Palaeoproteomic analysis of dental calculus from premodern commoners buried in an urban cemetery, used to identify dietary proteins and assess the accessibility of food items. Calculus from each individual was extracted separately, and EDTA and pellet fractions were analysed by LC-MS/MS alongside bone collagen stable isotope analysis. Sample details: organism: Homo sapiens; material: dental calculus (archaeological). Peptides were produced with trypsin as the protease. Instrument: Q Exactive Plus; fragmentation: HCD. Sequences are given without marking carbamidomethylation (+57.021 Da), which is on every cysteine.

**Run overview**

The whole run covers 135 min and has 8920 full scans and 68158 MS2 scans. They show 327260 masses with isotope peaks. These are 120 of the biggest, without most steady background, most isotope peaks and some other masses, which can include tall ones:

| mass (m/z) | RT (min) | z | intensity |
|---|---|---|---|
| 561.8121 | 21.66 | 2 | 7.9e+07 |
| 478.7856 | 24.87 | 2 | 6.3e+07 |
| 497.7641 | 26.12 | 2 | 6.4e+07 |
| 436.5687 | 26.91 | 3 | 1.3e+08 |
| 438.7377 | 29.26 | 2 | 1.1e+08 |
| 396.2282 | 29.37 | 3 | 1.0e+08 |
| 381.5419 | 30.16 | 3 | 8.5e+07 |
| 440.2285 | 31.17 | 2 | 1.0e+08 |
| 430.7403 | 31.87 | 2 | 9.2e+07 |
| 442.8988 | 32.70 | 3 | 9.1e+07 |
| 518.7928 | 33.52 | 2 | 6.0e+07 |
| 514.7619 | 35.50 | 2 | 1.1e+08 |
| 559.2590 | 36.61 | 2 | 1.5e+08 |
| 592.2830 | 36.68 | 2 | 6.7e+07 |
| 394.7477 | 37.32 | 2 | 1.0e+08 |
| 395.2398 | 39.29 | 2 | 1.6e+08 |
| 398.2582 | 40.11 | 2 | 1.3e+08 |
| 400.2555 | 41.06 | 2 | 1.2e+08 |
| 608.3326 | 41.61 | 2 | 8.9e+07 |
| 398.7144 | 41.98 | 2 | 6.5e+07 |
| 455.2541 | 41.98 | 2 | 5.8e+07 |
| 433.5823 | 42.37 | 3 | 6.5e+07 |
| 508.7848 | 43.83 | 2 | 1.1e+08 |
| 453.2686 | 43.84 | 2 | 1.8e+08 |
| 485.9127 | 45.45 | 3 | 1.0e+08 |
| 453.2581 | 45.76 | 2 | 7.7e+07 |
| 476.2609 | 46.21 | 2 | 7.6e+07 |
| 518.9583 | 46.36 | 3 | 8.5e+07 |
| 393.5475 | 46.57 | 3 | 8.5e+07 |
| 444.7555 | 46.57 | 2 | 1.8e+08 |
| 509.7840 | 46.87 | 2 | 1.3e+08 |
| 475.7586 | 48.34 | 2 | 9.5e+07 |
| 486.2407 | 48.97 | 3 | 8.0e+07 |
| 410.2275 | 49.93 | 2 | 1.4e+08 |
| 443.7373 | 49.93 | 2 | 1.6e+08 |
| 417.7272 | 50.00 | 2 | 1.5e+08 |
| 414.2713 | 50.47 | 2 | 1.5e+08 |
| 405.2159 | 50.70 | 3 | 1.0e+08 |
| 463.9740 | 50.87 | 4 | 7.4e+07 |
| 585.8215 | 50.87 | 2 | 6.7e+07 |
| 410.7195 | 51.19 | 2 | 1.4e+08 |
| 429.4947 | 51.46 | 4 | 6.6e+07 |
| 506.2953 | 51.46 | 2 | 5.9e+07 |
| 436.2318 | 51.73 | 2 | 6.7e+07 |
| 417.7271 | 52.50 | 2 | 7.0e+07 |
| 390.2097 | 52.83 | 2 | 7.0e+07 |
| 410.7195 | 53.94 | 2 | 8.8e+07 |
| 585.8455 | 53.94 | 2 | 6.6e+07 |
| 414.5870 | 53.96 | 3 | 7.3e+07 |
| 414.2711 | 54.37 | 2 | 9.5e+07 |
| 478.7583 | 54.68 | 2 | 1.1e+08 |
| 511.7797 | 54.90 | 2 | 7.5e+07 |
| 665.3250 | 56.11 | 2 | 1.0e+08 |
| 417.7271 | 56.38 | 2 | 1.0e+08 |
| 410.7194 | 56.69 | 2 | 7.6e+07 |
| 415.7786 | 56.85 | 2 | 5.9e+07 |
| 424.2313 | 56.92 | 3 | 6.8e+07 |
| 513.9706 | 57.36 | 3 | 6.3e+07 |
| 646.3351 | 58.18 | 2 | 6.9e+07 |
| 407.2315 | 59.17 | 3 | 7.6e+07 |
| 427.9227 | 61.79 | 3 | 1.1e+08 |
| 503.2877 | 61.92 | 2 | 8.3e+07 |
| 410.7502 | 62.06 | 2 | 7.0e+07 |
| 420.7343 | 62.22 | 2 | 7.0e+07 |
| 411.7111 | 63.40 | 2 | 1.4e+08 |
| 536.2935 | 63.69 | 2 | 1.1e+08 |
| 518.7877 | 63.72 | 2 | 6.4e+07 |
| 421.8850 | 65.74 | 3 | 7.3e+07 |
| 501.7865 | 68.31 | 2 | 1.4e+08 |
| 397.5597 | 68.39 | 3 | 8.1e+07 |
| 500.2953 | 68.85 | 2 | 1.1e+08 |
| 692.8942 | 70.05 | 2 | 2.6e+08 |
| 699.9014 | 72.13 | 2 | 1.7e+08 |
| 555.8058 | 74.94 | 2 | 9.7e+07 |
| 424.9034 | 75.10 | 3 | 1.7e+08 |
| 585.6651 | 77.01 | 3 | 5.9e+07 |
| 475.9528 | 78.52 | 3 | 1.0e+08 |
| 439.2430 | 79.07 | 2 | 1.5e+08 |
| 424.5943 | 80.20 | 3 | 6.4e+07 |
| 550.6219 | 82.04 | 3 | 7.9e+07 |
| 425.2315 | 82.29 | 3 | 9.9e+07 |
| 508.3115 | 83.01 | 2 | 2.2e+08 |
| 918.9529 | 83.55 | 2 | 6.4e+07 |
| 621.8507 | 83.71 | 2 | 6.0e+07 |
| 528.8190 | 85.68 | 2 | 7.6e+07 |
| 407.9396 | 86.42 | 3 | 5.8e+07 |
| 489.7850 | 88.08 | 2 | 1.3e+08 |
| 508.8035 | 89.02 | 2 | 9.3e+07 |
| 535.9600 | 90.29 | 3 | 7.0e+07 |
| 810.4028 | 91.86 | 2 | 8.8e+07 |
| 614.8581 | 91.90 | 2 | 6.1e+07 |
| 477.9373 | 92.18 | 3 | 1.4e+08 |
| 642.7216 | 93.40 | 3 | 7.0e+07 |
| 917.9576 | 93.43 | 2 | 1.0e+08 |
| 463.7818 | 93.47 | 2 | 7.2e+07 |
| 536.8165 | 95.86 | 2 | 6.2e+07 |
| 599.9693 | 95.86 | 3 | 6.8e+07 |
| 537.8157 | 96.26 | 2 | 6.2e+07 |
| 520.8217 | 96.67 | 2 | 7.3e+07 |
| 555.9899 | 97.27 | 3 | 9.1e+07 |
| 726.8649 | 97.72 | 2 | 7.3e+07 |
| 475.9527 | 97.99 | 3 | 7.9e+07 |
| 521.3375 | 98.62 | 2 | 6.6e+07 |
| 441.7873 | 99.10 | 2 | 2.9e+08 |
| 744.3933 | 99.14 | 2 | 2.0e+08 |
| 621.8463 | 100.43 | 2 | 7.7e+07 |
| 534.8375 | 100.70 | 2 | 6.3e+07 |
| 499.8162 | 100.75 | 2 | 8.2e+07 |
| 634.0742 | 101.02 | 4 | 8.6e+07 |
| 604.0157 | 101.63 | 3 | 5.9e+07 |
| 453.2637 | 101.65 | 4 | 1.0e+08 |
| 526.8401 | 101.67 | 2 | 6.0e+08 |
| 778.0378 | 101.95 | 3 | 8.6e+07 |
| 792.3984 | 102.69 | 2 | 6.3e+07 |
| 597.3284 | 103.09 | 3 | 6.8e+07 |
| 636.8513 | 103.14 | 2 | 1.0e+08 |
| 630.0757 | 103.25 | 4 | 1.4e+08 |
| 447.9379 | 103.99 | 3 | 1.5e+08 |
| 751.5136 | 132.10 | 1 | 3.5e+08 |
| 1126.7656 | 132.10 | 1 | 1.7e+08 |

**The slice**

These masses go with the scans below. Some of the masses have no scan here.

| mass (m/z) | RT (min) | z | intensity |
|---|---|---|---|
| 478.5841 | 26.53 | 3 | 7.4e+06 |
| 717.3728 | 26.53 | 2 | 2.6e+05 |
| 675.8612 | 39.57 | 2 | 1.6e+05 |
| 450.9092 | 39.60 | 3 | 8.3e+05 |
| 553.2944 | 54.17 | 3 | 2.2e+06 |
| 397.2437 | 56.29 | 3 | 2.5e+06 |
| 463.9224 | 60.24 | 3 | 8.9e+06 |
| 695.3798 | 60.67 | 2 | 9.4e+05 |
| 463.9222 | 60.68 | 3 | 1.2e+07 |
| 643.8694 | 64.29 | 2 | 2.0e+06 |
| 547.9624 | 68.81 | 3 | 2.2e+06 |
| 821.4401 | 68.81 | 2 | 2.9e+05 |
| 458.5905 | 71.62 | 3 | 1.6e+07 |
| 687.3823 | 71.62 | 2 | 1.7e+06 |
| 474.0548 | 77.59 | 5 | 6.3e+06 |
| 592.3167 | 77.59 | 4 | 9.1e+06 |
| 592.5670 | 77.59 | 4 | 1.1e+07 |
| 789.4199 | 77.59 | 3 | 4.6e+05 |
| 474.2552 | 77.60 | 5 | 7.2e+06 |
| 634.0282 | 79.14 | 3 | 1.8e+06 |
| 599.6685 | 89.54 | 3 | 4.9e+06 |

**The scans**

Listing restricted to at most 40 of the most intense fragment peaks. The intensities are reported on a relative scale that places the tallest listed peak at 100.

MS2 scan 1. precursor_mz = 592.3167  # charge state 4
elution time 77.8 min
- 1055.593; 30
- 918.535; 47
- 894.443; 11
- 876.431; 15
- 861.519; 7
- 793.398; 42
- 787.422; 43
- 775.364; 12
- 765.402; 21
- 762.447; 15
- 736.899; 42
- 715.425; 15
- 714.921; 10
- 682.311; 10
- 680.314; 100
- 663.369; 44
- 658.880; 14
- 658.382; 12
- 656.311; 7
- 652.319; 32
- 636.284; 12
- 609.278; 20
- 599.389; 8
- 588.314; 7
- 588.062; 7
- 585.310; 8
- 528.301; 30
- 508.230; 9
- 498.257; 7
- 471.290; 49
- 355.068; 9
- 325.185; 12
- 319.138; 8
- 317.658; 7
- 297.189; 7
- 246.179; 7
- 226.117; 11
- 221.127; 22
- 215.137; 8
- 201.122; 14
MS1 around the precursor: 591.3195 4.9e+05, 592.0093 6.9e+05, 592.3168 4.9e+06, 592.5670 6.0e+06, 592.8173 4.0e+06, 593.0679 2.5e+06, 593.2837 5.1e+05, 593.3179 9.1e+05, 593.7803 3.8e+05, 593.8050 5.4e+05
Fragment matches: 246.179 -> y2 +VK, 471.290 -> y5 +PGA, 599.389 -> y6 +K, 762.447 -> y7 +Y, 861.519 -> y8 +V, 918.535 -> y9 +G, 1055.593 -> y10 +H, 528.301 -> y10^2, 663.369 -> y13^2 +GNV, 736.899 -> y14^2 +F, 787.422 -> y15^2 +T, 508.230 -> b4, 609.278 -> b5 +T, 680.314 -> b6 +A, 793.398 -> b7 +L, 894.443 -> b8 +T, 876.431 -> b8-H2O, 652.319 -> a6, 765.402 -> a7, 215.137 -> LT internal, 226.117 -> PGA internal, 319.138 -> FGN internal, 325.185 -> PGAV internal
Proposed peptide: GRYMTALTFGNVHGVYKPGAVK
Chance of being right: 99%
Other possibilities: n/a

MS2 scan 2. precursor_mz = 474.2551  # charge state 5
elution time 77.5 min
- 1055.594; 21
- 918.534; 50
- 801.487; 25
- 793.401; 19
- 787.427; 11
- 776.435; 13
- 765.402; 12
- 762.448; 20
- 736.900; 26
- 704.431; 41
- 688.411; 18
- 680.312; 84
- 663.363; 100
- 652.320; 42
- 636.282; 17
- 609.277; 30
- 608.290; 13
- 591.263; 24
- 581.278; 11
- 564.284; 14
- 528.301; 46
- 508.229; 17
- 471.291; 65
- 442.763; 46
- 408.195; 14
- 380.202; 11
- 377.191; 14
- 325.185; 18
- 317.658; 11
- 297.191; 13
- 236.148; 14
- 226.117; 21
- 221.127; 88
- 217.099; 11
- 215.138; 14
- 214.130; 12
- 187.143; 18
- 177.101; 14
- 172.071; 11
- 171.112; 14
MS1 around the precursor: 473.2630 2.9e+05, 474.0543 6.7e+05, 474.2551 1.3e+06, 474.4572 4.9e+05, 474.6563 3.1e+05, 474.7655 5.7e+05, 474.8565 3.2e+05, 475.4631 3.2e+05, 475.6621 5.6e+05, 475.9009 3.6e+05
Fragment matches: 471.291 -> y5, 236.148 -> y5^2, 762.448 -> y7 +YK, 918.534 -> y9 +GV, 1055.594 -> y10 +H, 528.301 -> y10^2, 663.363 -> y13^2 +GNV, 736.900 -> y14^2 +F, 787.427 -> y15^2 +T, 214.130 -> b2 +GR, 377.191 -> b3 +Y, 508.229 -> b4 +M, 609.277 -> b5 +T, 680.312 -> b6 +A, 793.401 -> b7 +L, 591.263 -> b5-H2O, 652.320 -> a6, 765.402 -> a7, 171.112 -> AV internal, 172.071 -> GN internal, 187.143 -> LT-CO internal, 215.138 -> LT internal, 226.117 -> PGA internal, 325.185 -> PGAV internal, 408.195 -> GNVH internal
Proposed peptide: GRYMTALTFGNVHGVYKPGAVK selected as M+1
Chance of being right: 99%
Other possibilities: n/a

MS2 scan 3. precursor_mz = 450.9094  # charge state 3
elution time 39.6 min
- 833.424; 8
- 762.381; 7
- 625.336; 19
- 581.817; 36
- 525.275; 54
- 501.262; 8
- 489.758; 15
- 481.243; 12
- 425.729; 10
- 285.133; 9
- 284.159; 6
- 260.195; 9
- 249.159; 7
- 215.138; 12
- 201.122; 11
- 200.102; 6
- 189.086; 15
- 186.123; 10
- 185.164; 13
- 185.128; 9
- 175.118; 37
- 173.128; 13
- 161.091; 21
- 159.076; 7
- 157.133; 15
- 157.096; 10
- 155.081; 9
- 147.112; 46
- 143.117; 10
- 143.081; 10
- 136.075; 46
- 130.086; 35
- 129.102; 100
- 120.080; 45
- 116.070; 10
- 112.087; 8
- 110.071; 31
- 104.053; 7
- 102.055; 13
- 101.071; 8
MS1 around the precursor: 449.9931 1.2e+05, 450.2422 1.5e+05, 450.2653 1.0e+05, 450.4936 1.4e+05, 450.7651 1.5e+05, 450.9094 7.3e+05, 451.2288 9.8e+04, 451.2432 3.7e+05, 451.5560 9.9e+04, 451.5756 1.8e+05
Fragment matches: 175.118 -> y1 +R, 425.729 -> y7^2, 489.758 -> y8^2 +Q, 525.275 -> y9^2 +A, 581.817 -> y10^2 +L, 625.336 -> y11^2 +S, 189.086 -> b2 +TS, 501.262 -> b5 +LAQ, 762.381 -> y6-NH3, 833.424 -> y7-NH3, 481.243 -> y8-NH3^2, 284.159 -> b3-H2O, 161.091 -> a2, 101.071 -> immonium Q, 102.055 -> immonium E, 112.087 -> immonium R-NH3, 136.075 -> immonium Y
Proposed peptide: TSLAQAGYEVRR
Chance of being right: 99%
Other possibilities: n/a

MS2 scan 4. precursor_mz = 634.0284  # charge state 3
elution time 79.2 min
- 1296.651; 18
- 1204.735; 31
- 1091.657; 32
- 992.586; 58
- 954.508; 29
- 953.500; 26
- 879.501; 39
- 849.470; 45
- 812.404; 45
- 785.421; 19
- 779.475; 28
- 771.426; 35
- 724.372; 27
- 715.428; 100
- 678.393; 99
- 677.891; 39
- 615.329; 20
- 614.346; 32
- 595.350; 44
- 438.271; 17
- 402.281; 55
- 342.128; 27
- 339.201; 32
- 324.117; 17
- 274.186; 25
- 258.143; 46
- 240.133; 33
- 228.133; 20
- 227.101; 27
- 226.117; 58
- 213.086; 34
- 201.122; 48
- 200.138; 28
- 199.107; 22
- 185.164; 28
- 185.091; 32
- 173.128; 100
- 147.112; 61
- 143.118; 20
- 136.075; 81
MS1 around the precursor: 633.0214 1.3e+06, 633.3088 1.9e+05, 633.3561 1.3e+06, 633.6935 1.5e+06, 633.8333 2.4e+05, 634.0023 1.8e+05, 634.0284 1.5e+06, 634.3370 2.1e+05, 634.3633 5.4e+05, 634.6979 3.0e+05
Fragment matches: 147.112 -> y1 +K, 879.501 -> y8, 992.586 -> y9 +L, 1091.657 -> y10 +V, 1204.735 -> y11 +I, 715.428 -> y13^2 +PQ, 779.475 -> y14^2 +K, 595.350 -> y16^3 +PE, 213.086 -> b2 +DP, 342.128 -> b3 +E, 324.117 -> b3-H2O, 227.101 -> b4-NH3^2, 185.091 -> a2, 339.201 -> PQI internal, 438.271 -> PQIV internal, 136.075 -> immonium Y
Proposed peptide: DPEKPQIVLTVRGVGYK selected as M+1
Chance of being right: 99%
Other possibilities: n/a

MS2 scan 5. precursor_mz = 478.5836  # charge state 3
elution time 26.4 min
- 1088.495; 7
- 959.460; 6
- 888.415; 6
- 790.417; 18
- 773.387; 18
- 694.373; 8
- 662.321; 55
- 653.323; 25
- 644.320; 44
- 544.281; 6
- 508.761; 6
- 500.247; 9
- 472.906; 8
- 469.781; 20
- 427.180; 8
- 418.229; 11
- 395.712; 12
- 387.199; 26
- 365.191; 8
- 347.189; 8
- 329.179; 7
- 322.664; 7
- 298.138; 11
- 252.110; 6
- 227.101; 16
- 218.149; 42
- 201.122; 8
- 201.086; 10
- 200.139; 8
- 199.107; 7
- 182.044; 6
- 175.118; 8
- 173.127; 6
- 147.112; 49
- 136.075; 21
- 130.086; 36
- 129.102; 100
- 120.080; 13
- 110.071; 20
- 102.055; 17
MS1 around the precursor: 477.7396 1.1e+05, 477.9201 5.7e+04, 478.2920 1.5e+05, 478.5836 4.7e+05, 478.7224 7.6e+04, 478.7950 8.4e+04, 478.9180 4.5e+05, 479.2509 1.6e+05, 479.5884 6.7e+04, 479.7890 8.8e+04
Fragment matches: 147.112 -> y1 +K, 218.149 -> y2 +A, 347.189 -> y3 +E, 418.229 -> y4 +A, 644.320 -> y6 +PE, 322.664 -> y6^2, 653.323 -> y12^2, 790.417 -> b7, 395.712 -> b7^2, 508.761 -> b9^2 +PE, 544.281 -> b10^2 +A, 129.102 -> y1-H2O, 130.086 -> y1-NH3, 200.139 -> y2-H2O, 201.122 -> y2-NH3, 329.179 -> y3-H2O, 773.387 -> b7-NH3, 387.199 -> b7-NH3^2, 500.247 -> b9-NH3^2, 472.906 -> p-NH3^3, 199.107 -> PE-CO internal, 201.086 -> EA internal, 227.101 -> PE internal, 298.138 -> PEA internal, 427.180 -> PEAE internal, 102.055 -> immonium E, 136.075 -> immonium Y
Proposed peptide: KGGRYLDPEAEAK
Chance of being right: 99%
Other possibilities: n/a

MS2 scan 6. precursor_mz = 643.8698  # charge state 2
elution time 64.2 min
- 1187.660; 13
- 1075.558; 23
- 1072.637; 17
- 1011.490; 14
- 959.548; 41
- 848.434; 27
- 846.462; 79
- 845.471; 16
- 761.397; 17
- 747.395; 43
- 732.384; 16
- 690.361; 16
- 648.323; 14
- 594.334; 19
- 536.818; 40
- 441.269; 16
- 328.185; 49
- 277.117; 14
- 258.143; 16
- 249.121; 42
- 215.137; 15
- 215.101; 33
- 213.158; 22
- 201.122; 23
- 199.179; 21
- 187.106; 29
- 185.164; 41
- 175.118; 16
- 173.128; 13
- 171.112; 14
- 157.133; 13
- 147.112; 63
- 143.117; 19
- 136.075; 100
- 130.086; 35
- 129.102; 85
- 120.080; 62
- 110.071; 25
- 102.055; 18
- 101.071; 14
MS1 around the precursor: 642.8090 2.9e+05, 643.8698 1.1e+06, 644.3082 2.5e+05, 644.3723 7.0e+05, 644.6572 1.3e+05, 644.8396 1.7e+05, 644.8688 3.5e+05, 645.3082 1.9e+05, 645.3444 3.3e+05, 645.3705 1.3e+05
Fragment matches: 147.112 -> y1 +K, 648.323 -> y5, 747.395 -> y6 +V, 846.462 -> y7 +V, 959.548 -> y8 +L, 1072.637 -> y9 +L, 536.818 -> y9^2, 1187.660 -> y10 +D, 594.334 -> y10^2, 215.101 -> b2 +VD, 328.185 -> b3 +L, 441.269 -> b4 +L, 129.102 -> y1-H2O, 130.086 -> y1-NH3, 258.143 -> y2-H2O, 187.106 -> a2, 185.164 -> LV-CO internal, 213.158 -> LV internal, 102.055 -> immonium E
Proposed peptide: VDLLVVRD(me)SEK
Chance of being right: 55%
Other possibilities: VDLLVVR(me)DSEK, probability 35%
Too few site-determining ions to place the modification firmly.

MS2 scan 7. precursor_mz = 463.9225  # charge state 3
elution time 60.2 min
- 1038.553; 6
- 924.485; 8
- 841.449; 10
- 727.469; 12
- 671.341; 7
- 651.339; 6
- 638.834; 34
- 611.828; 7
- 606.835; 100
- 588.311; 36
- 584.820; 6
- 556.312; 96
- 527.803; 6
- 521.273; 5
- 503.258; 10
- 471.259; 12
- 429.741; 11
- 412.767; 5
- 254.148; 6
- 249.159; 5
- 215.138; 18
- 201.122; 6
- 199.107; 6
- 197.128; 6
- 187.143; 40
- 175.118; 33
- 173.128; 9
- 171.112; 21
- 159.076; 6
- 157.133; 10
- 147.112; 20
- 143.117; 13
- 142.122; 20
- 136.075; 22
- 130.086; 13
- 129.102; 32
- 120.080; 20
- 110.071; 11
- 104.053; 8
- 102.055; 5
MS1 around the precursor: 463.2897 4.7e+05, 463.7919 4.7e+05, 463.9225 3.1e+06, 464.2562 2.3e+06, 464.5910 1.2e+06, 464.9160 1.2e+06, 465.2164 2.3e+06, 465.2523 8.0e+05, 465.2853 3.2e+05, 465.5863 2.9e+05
Fragment matches: 175.118 -> y1 +R, 429.741 -> y7^2, 503.258 -> y8^2 +M(ox), 588.311 -> y10^2 +GL, 638.834 -> y11^2 +T, 215.138 -> b2 +IT, 671.341 -> y5-NH3, 841.449 -> y7-NH3, 471.259 -> y8-CH4SO^2, 556.312 -> y10-CH4SO^2, 606.835 -> y11-CH4SO^2, 197.128 -> b2-H2O, 254.148 -> b3-H2O, 187.143 -> a2, 102.055 -> immonium E, 104.053 -> immonium M
Proposed peptide: ITGLM(ox)GIERVER
Chance of being right: 90%
Other possibilities: n/a

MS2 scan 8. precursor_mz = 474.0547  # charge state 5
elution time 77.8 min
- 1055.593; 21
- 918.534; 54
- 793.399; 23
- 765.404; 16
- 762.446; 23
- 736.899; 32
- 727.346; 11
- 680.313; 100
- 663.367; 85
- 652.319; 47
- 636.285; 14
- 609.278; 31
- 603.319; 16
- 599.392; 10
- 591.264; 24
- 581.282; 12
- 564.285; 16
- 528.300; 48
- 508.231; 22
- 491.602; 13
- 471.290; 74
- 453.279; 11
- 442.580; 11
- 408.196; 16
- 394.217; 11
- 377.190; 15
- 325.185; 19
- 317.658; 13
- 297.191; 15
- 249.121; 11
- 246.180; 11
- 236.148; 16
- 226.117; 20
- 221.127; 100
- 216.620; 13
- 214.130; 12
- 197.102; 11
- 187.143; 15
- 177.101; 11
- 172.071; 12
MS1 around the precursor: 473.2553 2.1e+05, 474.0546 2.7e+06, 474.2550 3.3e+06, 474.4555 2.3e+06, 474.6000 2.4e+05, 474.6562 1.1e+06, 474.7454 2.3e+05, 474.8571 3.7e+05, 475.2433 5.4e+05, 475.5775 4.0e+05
Same neutral mass as scan 1, at another charge and at about the same time. Shared peaks include that scan's y2, y5, y7, y9, y10, y10^2, y13^2 and y14^2.
Fragment matches: 246.180 -> y2 +VK, 471.290 -> y5 +PGA, 236.148 -> y5^2, 762.446 -> y7 +YK, 918.534 -> y9 +GV, 1055.593 -> y10 +H, 528.300 -> y10^2, 663.367 -> y13^2 +GNV, 442.580 -> y13^3, 736.899 -> y14^2 +F, 491.602 -> y14^3, 214.130 -> b2 +GR, 377.190 -> b3 +Y, 508.231 -> b4 +M, 609.278 -> b5 +T, 680.313 -> b6 +A, 793.399 -> b7 +L, 197.102 -> b2-NH3, 591.264 -> b5-H2O, 581.282 -> a5, 652.319 -> a6, 765.404 -> a7, 172.071 -> GN internal, 221.127 -> TF-CO internal, 226.117 -> PGA internal, 249.121 -> TF internal, 325.185 -> PGAV internal, 408.196 -> GNVH internal
Proposed peptide: GRYMTALTFGNVHGVYKPGAVK
Chance of being right: 99%
Other possibilities: n/a

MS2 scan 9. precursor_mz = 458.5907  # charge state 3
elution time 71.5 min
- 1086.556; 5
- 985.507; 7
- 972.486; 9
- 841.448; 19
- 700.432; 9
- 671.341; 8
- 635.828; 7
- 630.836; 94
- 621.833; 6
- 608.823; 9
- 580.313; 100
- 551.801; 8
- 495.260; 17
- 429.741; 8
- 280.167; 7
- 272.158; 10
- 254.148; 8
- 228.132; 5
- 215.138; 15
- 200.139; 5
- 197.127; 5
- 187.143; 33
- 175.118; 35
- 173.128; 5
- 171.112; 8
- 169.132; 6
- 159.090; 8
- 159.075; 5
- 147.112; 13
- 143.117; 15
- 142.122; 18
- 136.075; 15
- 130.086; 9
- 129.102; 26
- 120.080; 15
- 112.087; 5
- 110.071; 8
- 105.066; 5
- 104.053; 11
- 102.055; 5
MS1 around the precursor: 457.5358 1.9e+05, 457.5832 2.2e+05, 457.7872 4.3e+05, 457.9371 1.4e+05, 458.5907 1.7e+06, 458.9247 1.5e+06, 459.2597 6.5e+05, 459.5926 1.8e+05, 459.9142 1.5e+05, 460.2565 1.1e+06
Relative to scan 7, the neutral mass is about 16.00 Da lighter. Shared peaks include scan 7's b2, y1 and y7^2. Moved by the same mass, divided by the ion's charge: that scan's y8^2 to 495.260, y10^2 to 580.313, y11^2 to 630.836.
Fragment matches: 175.118 -> y1 +R, 280.167 -> y4^2 +RVE, 429.741 -> y7^2 +GIE, 495.260 -> y8^2 +M, 551.801 -> y9^2 +L, 580.313 -> y10^2 +G, 630.836 -> y11^2 +T, 215.138 -> b2 +IT, 272.158 -> b3 +G, 671.341 -> y5-NH3, 841.448 -> y7-NH3, 972.486 -> y8-NH3, 621.833 -> y11-H2O^2, 197.127 -> b2-H2O, 254.148 -> b3-H2O, 187.143 -> a2, 143.117 -> GL-CO internal, 159.075 -> TG internal, 171.112 -> GL internal, 102.055 -> immonium E, 104.053 -> immonium M, 112.087 -> immonium R-NH3
Proposed peptide: ITGLMGIERVER
Chance of being right: 99%
Other possibilities: n/a

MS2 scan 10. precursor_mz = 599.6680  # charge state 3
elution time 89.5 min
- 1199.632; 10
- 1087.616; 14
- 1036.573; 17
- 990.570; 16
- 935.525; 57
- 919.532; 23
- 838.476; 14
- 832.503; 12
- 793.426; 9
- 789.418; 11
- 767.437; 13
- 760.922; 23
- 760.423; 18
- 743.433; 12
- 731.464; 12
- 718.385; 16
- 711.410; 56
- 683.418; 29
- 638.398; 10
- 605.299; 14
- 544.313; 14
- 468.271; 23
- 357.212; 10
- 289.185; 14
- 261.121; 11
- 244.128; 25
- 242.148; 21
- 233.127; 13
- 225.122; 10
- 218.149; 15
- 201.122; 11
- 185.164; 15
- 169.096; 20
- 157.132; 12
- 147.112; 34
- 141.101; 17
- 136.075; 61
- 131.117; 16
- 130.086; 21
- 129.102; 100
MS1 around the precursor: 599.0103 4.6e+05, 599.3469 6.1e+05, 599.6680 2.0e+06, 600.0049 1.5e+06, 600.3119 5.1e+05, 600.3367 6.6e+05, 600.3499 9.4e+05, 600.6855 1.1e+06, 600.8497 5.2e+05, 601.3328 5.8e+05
Fragment matches: 147.112 -> y1 +K, 218.149 -> y2 +A, 638.398 -> y6, 767.437 -> y7 +E, 838.476 -> y8 +A, 935.525 -> y9 +P, 468.271 -> y9^2, 1036.573 -> y10 +T, 1199.632 -> y11 +Y, 242.148 -> b2 +IQ, 129.102 -> y1-H2O, 130.086 -> y1-NH3, 201.122 -> y2-NH3, 225.122 -> b2-NH3, 244.128 -> SGV internal, 357.212 -> SGVL internal, 605.299 -> PAEAVH internal, 136.075 -> immonium Y
Proposed peptide: IQSGVLYTPAEAVHLAK
Chance of being right: 99%
Other possibilities: n/a
Likely co-fragmented peptide: AREALGLPASTAFRLPK (3+, m/z 600.02): 711.410 -> b7, 832.503 -> y7, 919.532 -> y8, 990.570 -> y9, 1087.616 -> y10

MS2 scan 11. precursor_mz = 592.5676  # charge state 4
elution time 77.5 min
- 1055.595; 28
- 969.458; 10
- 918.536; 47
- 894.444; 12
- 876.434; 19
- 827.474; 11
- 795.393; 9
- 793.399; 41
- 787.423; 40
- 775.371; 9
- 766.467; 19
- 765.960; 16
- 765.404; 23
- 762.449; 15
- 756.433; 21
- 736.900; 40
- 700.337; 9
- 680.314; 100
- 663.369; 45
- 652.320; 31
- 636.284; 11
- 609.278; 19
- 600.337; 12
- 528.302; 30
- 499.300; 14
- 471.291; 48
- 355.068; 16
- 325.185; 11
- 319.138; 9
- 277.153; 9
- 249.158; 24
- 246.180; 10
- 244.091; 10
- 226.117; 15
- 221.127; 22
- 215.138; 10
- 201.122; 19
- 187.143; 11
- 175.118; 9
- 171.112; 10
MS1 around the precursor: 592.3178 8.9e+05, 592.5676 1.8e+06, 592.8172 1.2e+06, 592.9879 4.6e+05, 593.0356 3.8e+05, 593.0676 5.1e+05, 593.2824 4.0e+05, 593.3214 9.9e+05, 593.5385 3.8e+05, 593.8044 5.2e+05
Fragment matches: 246.180 -> y2 +VK, 471.291 -> y5 +PGA, 762.449 -> y7 +YK, 918.536 -> y9 +GV, 1055.595 -> y10 +H, 528.302 -> y10^2, 663.369 -> y13^2 +GNV, 736.900 -> y14^2 +F, 787.423 -> y15^2 +T, 609.278 -> b5, 680.314 -> b6 +A, 793.399 -> b7 +L, 894.444 -> b8 +T, 876.434 -> b8-H2O, 652.320 -> a6, 765.404 -> a7, 171.112 -> AV internal, 187.143 -> LT-CO internal, 215.138 -> LT internal, 226.117 -> PGA internal, 319.138 -> FGN internal, 325.185 -> PGAV internal
Proposed peptide: GRYMTALTFGNVHGVYKPGAVK selected as M+1
Chance of being right: 90%
Other possibilities: n/a

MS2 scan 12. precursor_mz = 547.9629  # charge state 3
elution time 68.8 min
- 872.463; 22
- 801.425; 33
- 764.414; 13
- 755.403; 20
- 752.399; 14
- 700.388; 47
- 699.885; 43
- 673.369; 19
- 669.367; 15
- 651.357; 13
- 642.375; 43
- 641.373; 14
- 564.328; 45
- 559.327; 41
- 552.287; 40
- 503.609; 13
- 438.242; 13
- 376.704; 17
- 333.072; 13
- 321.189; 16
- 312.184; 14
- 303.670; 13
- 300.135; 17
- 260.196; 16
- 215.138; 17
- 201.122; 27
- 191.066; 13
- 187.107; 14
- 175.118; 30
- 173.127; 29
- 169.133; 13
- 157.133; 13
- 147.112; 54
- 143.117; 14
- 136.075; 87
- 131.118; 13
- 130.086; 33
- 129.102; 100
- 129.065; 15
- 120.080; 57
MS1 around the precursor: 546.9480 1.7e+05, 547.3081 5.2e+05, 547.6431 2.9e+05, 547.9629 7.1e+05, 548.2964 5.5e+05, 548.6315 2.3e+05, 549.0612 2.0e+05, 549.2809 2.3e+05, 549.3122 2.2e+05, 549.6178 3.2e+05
Fragment matches: 147.112 -> y1 +K, 260.196 -> y2 +L, 559.327 -> y5 +PMA, 673.369 -> y6 +N, 801.425 -> y8 +GA, 872.463 -> y9 +A, 669.367 -> b6, 129.102 -> y1-H2O, 130.086 -> y1-NH3, 438.242 -> b4-H2O, 552.287 -> b5-H2O, 651.357 -> b6-H2O, 752.399 -> b7-H2O, 376.704 -> b7-H2O^2, 641.373 -> a6, 300.135 -> PMA internal
Proposed peptide: EGLRNVTAGANPMALK
Chance of being right: 90%
Other possibilities: n/a

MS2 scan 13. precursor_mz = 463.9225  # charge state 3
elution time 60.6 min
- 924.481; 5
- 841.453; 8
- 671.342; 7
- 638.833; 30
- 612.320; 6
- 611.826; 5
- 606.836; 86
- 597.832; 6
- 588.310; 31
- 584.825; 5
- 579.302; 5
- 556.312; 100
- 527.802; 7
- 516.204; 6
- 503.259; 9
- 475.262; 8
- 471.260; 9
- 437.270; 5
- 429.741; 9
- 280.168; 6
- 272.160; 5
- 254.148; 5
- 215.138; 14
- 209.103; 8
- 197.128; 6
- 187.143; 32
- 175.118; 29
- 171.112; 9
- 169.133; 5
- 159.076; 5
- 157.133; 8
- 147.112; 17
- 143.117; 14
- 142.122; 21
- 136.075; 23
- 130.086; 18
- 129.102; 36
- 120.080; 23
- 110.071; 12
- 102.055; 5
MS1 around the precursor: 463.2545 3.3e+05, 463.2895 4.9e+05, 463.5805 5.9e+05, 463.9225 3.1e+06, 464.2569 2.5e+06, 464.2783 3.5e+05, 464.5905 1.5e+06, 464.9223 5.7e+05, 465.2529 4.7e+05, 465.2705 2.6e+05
Same precursor as scan 7 and at about the same time. Recurring here: scan 7's b2, y1, y7^2, y8^2, y10^2 and y11^2.
Fragment matches: 175.118 -> y1 +R, 280.168 -> y4^2 +RVE, 429.741 -> y7^2 +GIE, 503.259 -> y8^2 +M(ox), 588.310 -> y10^2 +GL, 638.833 -> y11^2 +T, 215.138 -> b2 +IT, 272.160 -> b3 +G, 671.342 -> y5-NH3, 841.453 -> y7-NH3, 471.260 -> y8-CH4SO^2, 556.312 -> y10-CH4SO^2, 579.302 -> y10-H2O^2, 606.836 -> y11-CH4SO^2, 197.128 -> b2-H2O, 254.148 -> b3-H2O, 187.143 -> a2, 102.055 -> immonium E
Proposed peptide: ITGLM(ox)GIERVER
Chance of being right: 99%
Other possibilities: n/a

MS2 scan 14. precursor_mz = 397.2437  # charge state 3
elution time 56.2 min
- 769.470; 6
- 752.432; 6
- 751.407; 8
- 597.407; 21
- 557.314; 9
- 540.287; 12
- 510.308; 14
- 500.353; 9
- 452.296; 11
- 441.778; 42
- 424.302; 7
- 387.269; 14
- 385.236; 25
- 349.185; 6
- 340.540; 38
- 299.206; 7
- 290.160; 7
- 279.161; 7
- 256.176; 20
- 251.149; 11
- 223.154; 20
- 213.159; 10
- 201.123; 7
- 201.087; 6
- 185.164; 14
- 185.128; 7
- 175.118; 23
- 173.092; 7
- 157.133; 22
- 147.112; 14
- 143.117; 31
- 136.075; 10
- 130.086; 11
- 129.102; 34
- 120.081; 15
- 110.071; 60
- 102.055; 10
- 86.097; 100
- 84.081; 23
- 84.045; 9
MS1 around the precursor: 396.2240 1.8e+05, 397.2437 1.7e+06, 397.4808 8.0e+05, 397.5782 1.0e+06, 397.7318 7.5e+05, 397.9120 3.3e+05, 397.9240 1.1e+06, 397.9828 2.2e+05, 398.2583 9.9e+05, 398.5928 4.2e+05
Fragment matches: 175.118 -> y1 +R, 557.314 -> y4 +PRE, 279.161 -> y4^2, 769.470 -> y6 +VI, 385.236 -> y6^2, 441.778 -> y7^2 +I, 510.308 -> y8^2 +H, 340.540 -> y8^3, 540.287 -> y4-NH3, 752.432 -> y6-NH3, 290.160 -> b3-H2O, 143.117 -> a2, 185.164 -> IV-CO internal, 213.159 -> IV internal, 223.154 -> IH-CO internal, 251.149 -> IH internal, 84.045 -> immonium E-H2O, 86.097 -> immonium L/I, 102.055 -> immonium E, 110.071 -> immonium H
Proposed peptide: GIHIVIPRER
Chance of being right: 99%
Other possibilities: n/a

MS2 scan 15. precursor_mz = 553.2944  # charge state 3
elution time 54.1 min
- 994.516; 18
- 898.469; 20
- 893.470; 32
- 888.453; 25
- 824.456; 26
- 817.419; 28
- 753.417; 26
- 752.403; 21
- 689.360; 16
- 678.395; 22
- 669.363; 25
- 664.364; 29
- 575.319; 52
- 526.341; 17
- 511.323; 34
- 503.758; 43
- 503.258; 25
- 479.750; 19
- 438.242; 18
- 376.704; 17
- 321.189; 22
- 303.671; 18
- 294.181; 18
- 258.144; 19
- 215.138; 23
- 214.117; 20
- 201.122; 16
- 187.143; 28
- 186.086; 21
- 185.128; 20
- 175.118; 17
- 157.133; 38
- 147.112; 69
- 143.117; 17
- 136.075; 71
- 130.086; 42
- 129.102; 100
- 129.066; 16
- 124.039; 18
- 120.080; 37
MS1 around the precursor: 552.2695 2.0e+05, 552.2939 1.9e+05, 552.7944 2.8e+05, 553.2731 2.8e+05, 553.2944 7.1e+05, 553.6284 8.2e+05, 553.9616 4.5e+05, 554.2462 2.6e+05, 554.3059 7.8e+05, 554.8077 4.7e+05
Compared with scan 12, the neutral mass is about 15.99 Da heavier. Shared peaks include scan 12's b6 and y1. Moved by the same mass: that scan's y5 to 575.319, y6 to 689.360, y8 to 817.419, y9 to 888.453.
Fragment matches: 147.112 -> y1 +K, 575.319 -> y5, 689.360 -> y6 +N, 817.419 -> y8 +GA, 888.453 -> y9 +A, 669.363 -> b6, 898.469 -> b9 +TAG, 129.102 -> y1-H2O, 130.086 -> y1-NH3, 511.323 -> y5-CH4SO, 753.417 -> y8-CH4SO, 824.456 -> y9-CH4SO, 438.242 -> b4-H2O, 752.403 -> b7-H2O, 376.704 -> b7-H2O^2
Proposed peptide: EGLRNVTAGANPM(ox)ALK
Chance of being right: 90%
Other possibilities: n/a

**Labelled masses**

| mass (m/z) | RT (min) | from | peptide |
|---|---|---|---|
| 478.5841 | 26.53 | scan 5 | KGGRYLDPEAEAK |
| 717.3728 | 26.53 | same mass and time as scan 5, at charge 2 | KGGRYLDPEAEAK |
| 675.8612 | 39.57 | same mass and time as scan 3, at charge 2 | TSLAQAGYEVRR |
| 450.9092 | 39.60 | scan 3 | TSLAQAGYEVRR |
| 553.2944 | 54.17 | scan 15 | EGLRNVTAGANPM(ox)ALK |
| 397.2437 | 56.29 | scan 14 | GIHIVIPRER |
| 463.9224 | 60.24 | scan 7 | ITGLM(ox)GIERVER |
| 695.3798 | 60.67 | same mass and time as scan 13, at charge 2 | ITGLM(ox)GIERVER |
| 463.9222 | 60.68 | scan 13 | ITGLM(ox)GIERVER |
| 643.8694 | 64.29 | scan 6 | VDLLVVRD(me)SEK (site uncertain) |
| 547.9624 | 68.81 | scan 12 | EGLRNVTAGANPMALK |
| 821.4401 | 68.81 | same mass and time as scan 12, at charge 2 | EGLRNVTAGANPMALK |
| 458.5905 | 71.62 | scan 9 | ITGLMGIERVER |
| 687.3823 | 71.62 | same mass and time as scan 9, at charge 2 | ITGLMGIERVER |
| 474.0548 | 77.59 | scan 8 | GRYMTALTFGNVHGVYKPGAVK |
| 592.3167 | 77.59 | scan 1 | GRYMTALTFGNVHGVYKPGAVK |
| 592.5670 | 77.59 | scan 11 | GRYMTALTFGNVHGVYKPGAVK selected as M+1 |
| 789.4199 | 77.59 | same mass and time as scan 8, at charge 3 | GRYMTALTFGNVHGVYKPGAVK |
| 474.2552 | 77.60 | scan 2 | GRYMTALTFGNVHGVYKPGAVK selected as M+1 |
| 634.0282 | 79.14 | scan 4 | DPEKPQIVLTVRGVGYK selected as M+1 |
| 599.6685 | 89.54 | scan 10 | IQSGVLYTPAEAVHLAK |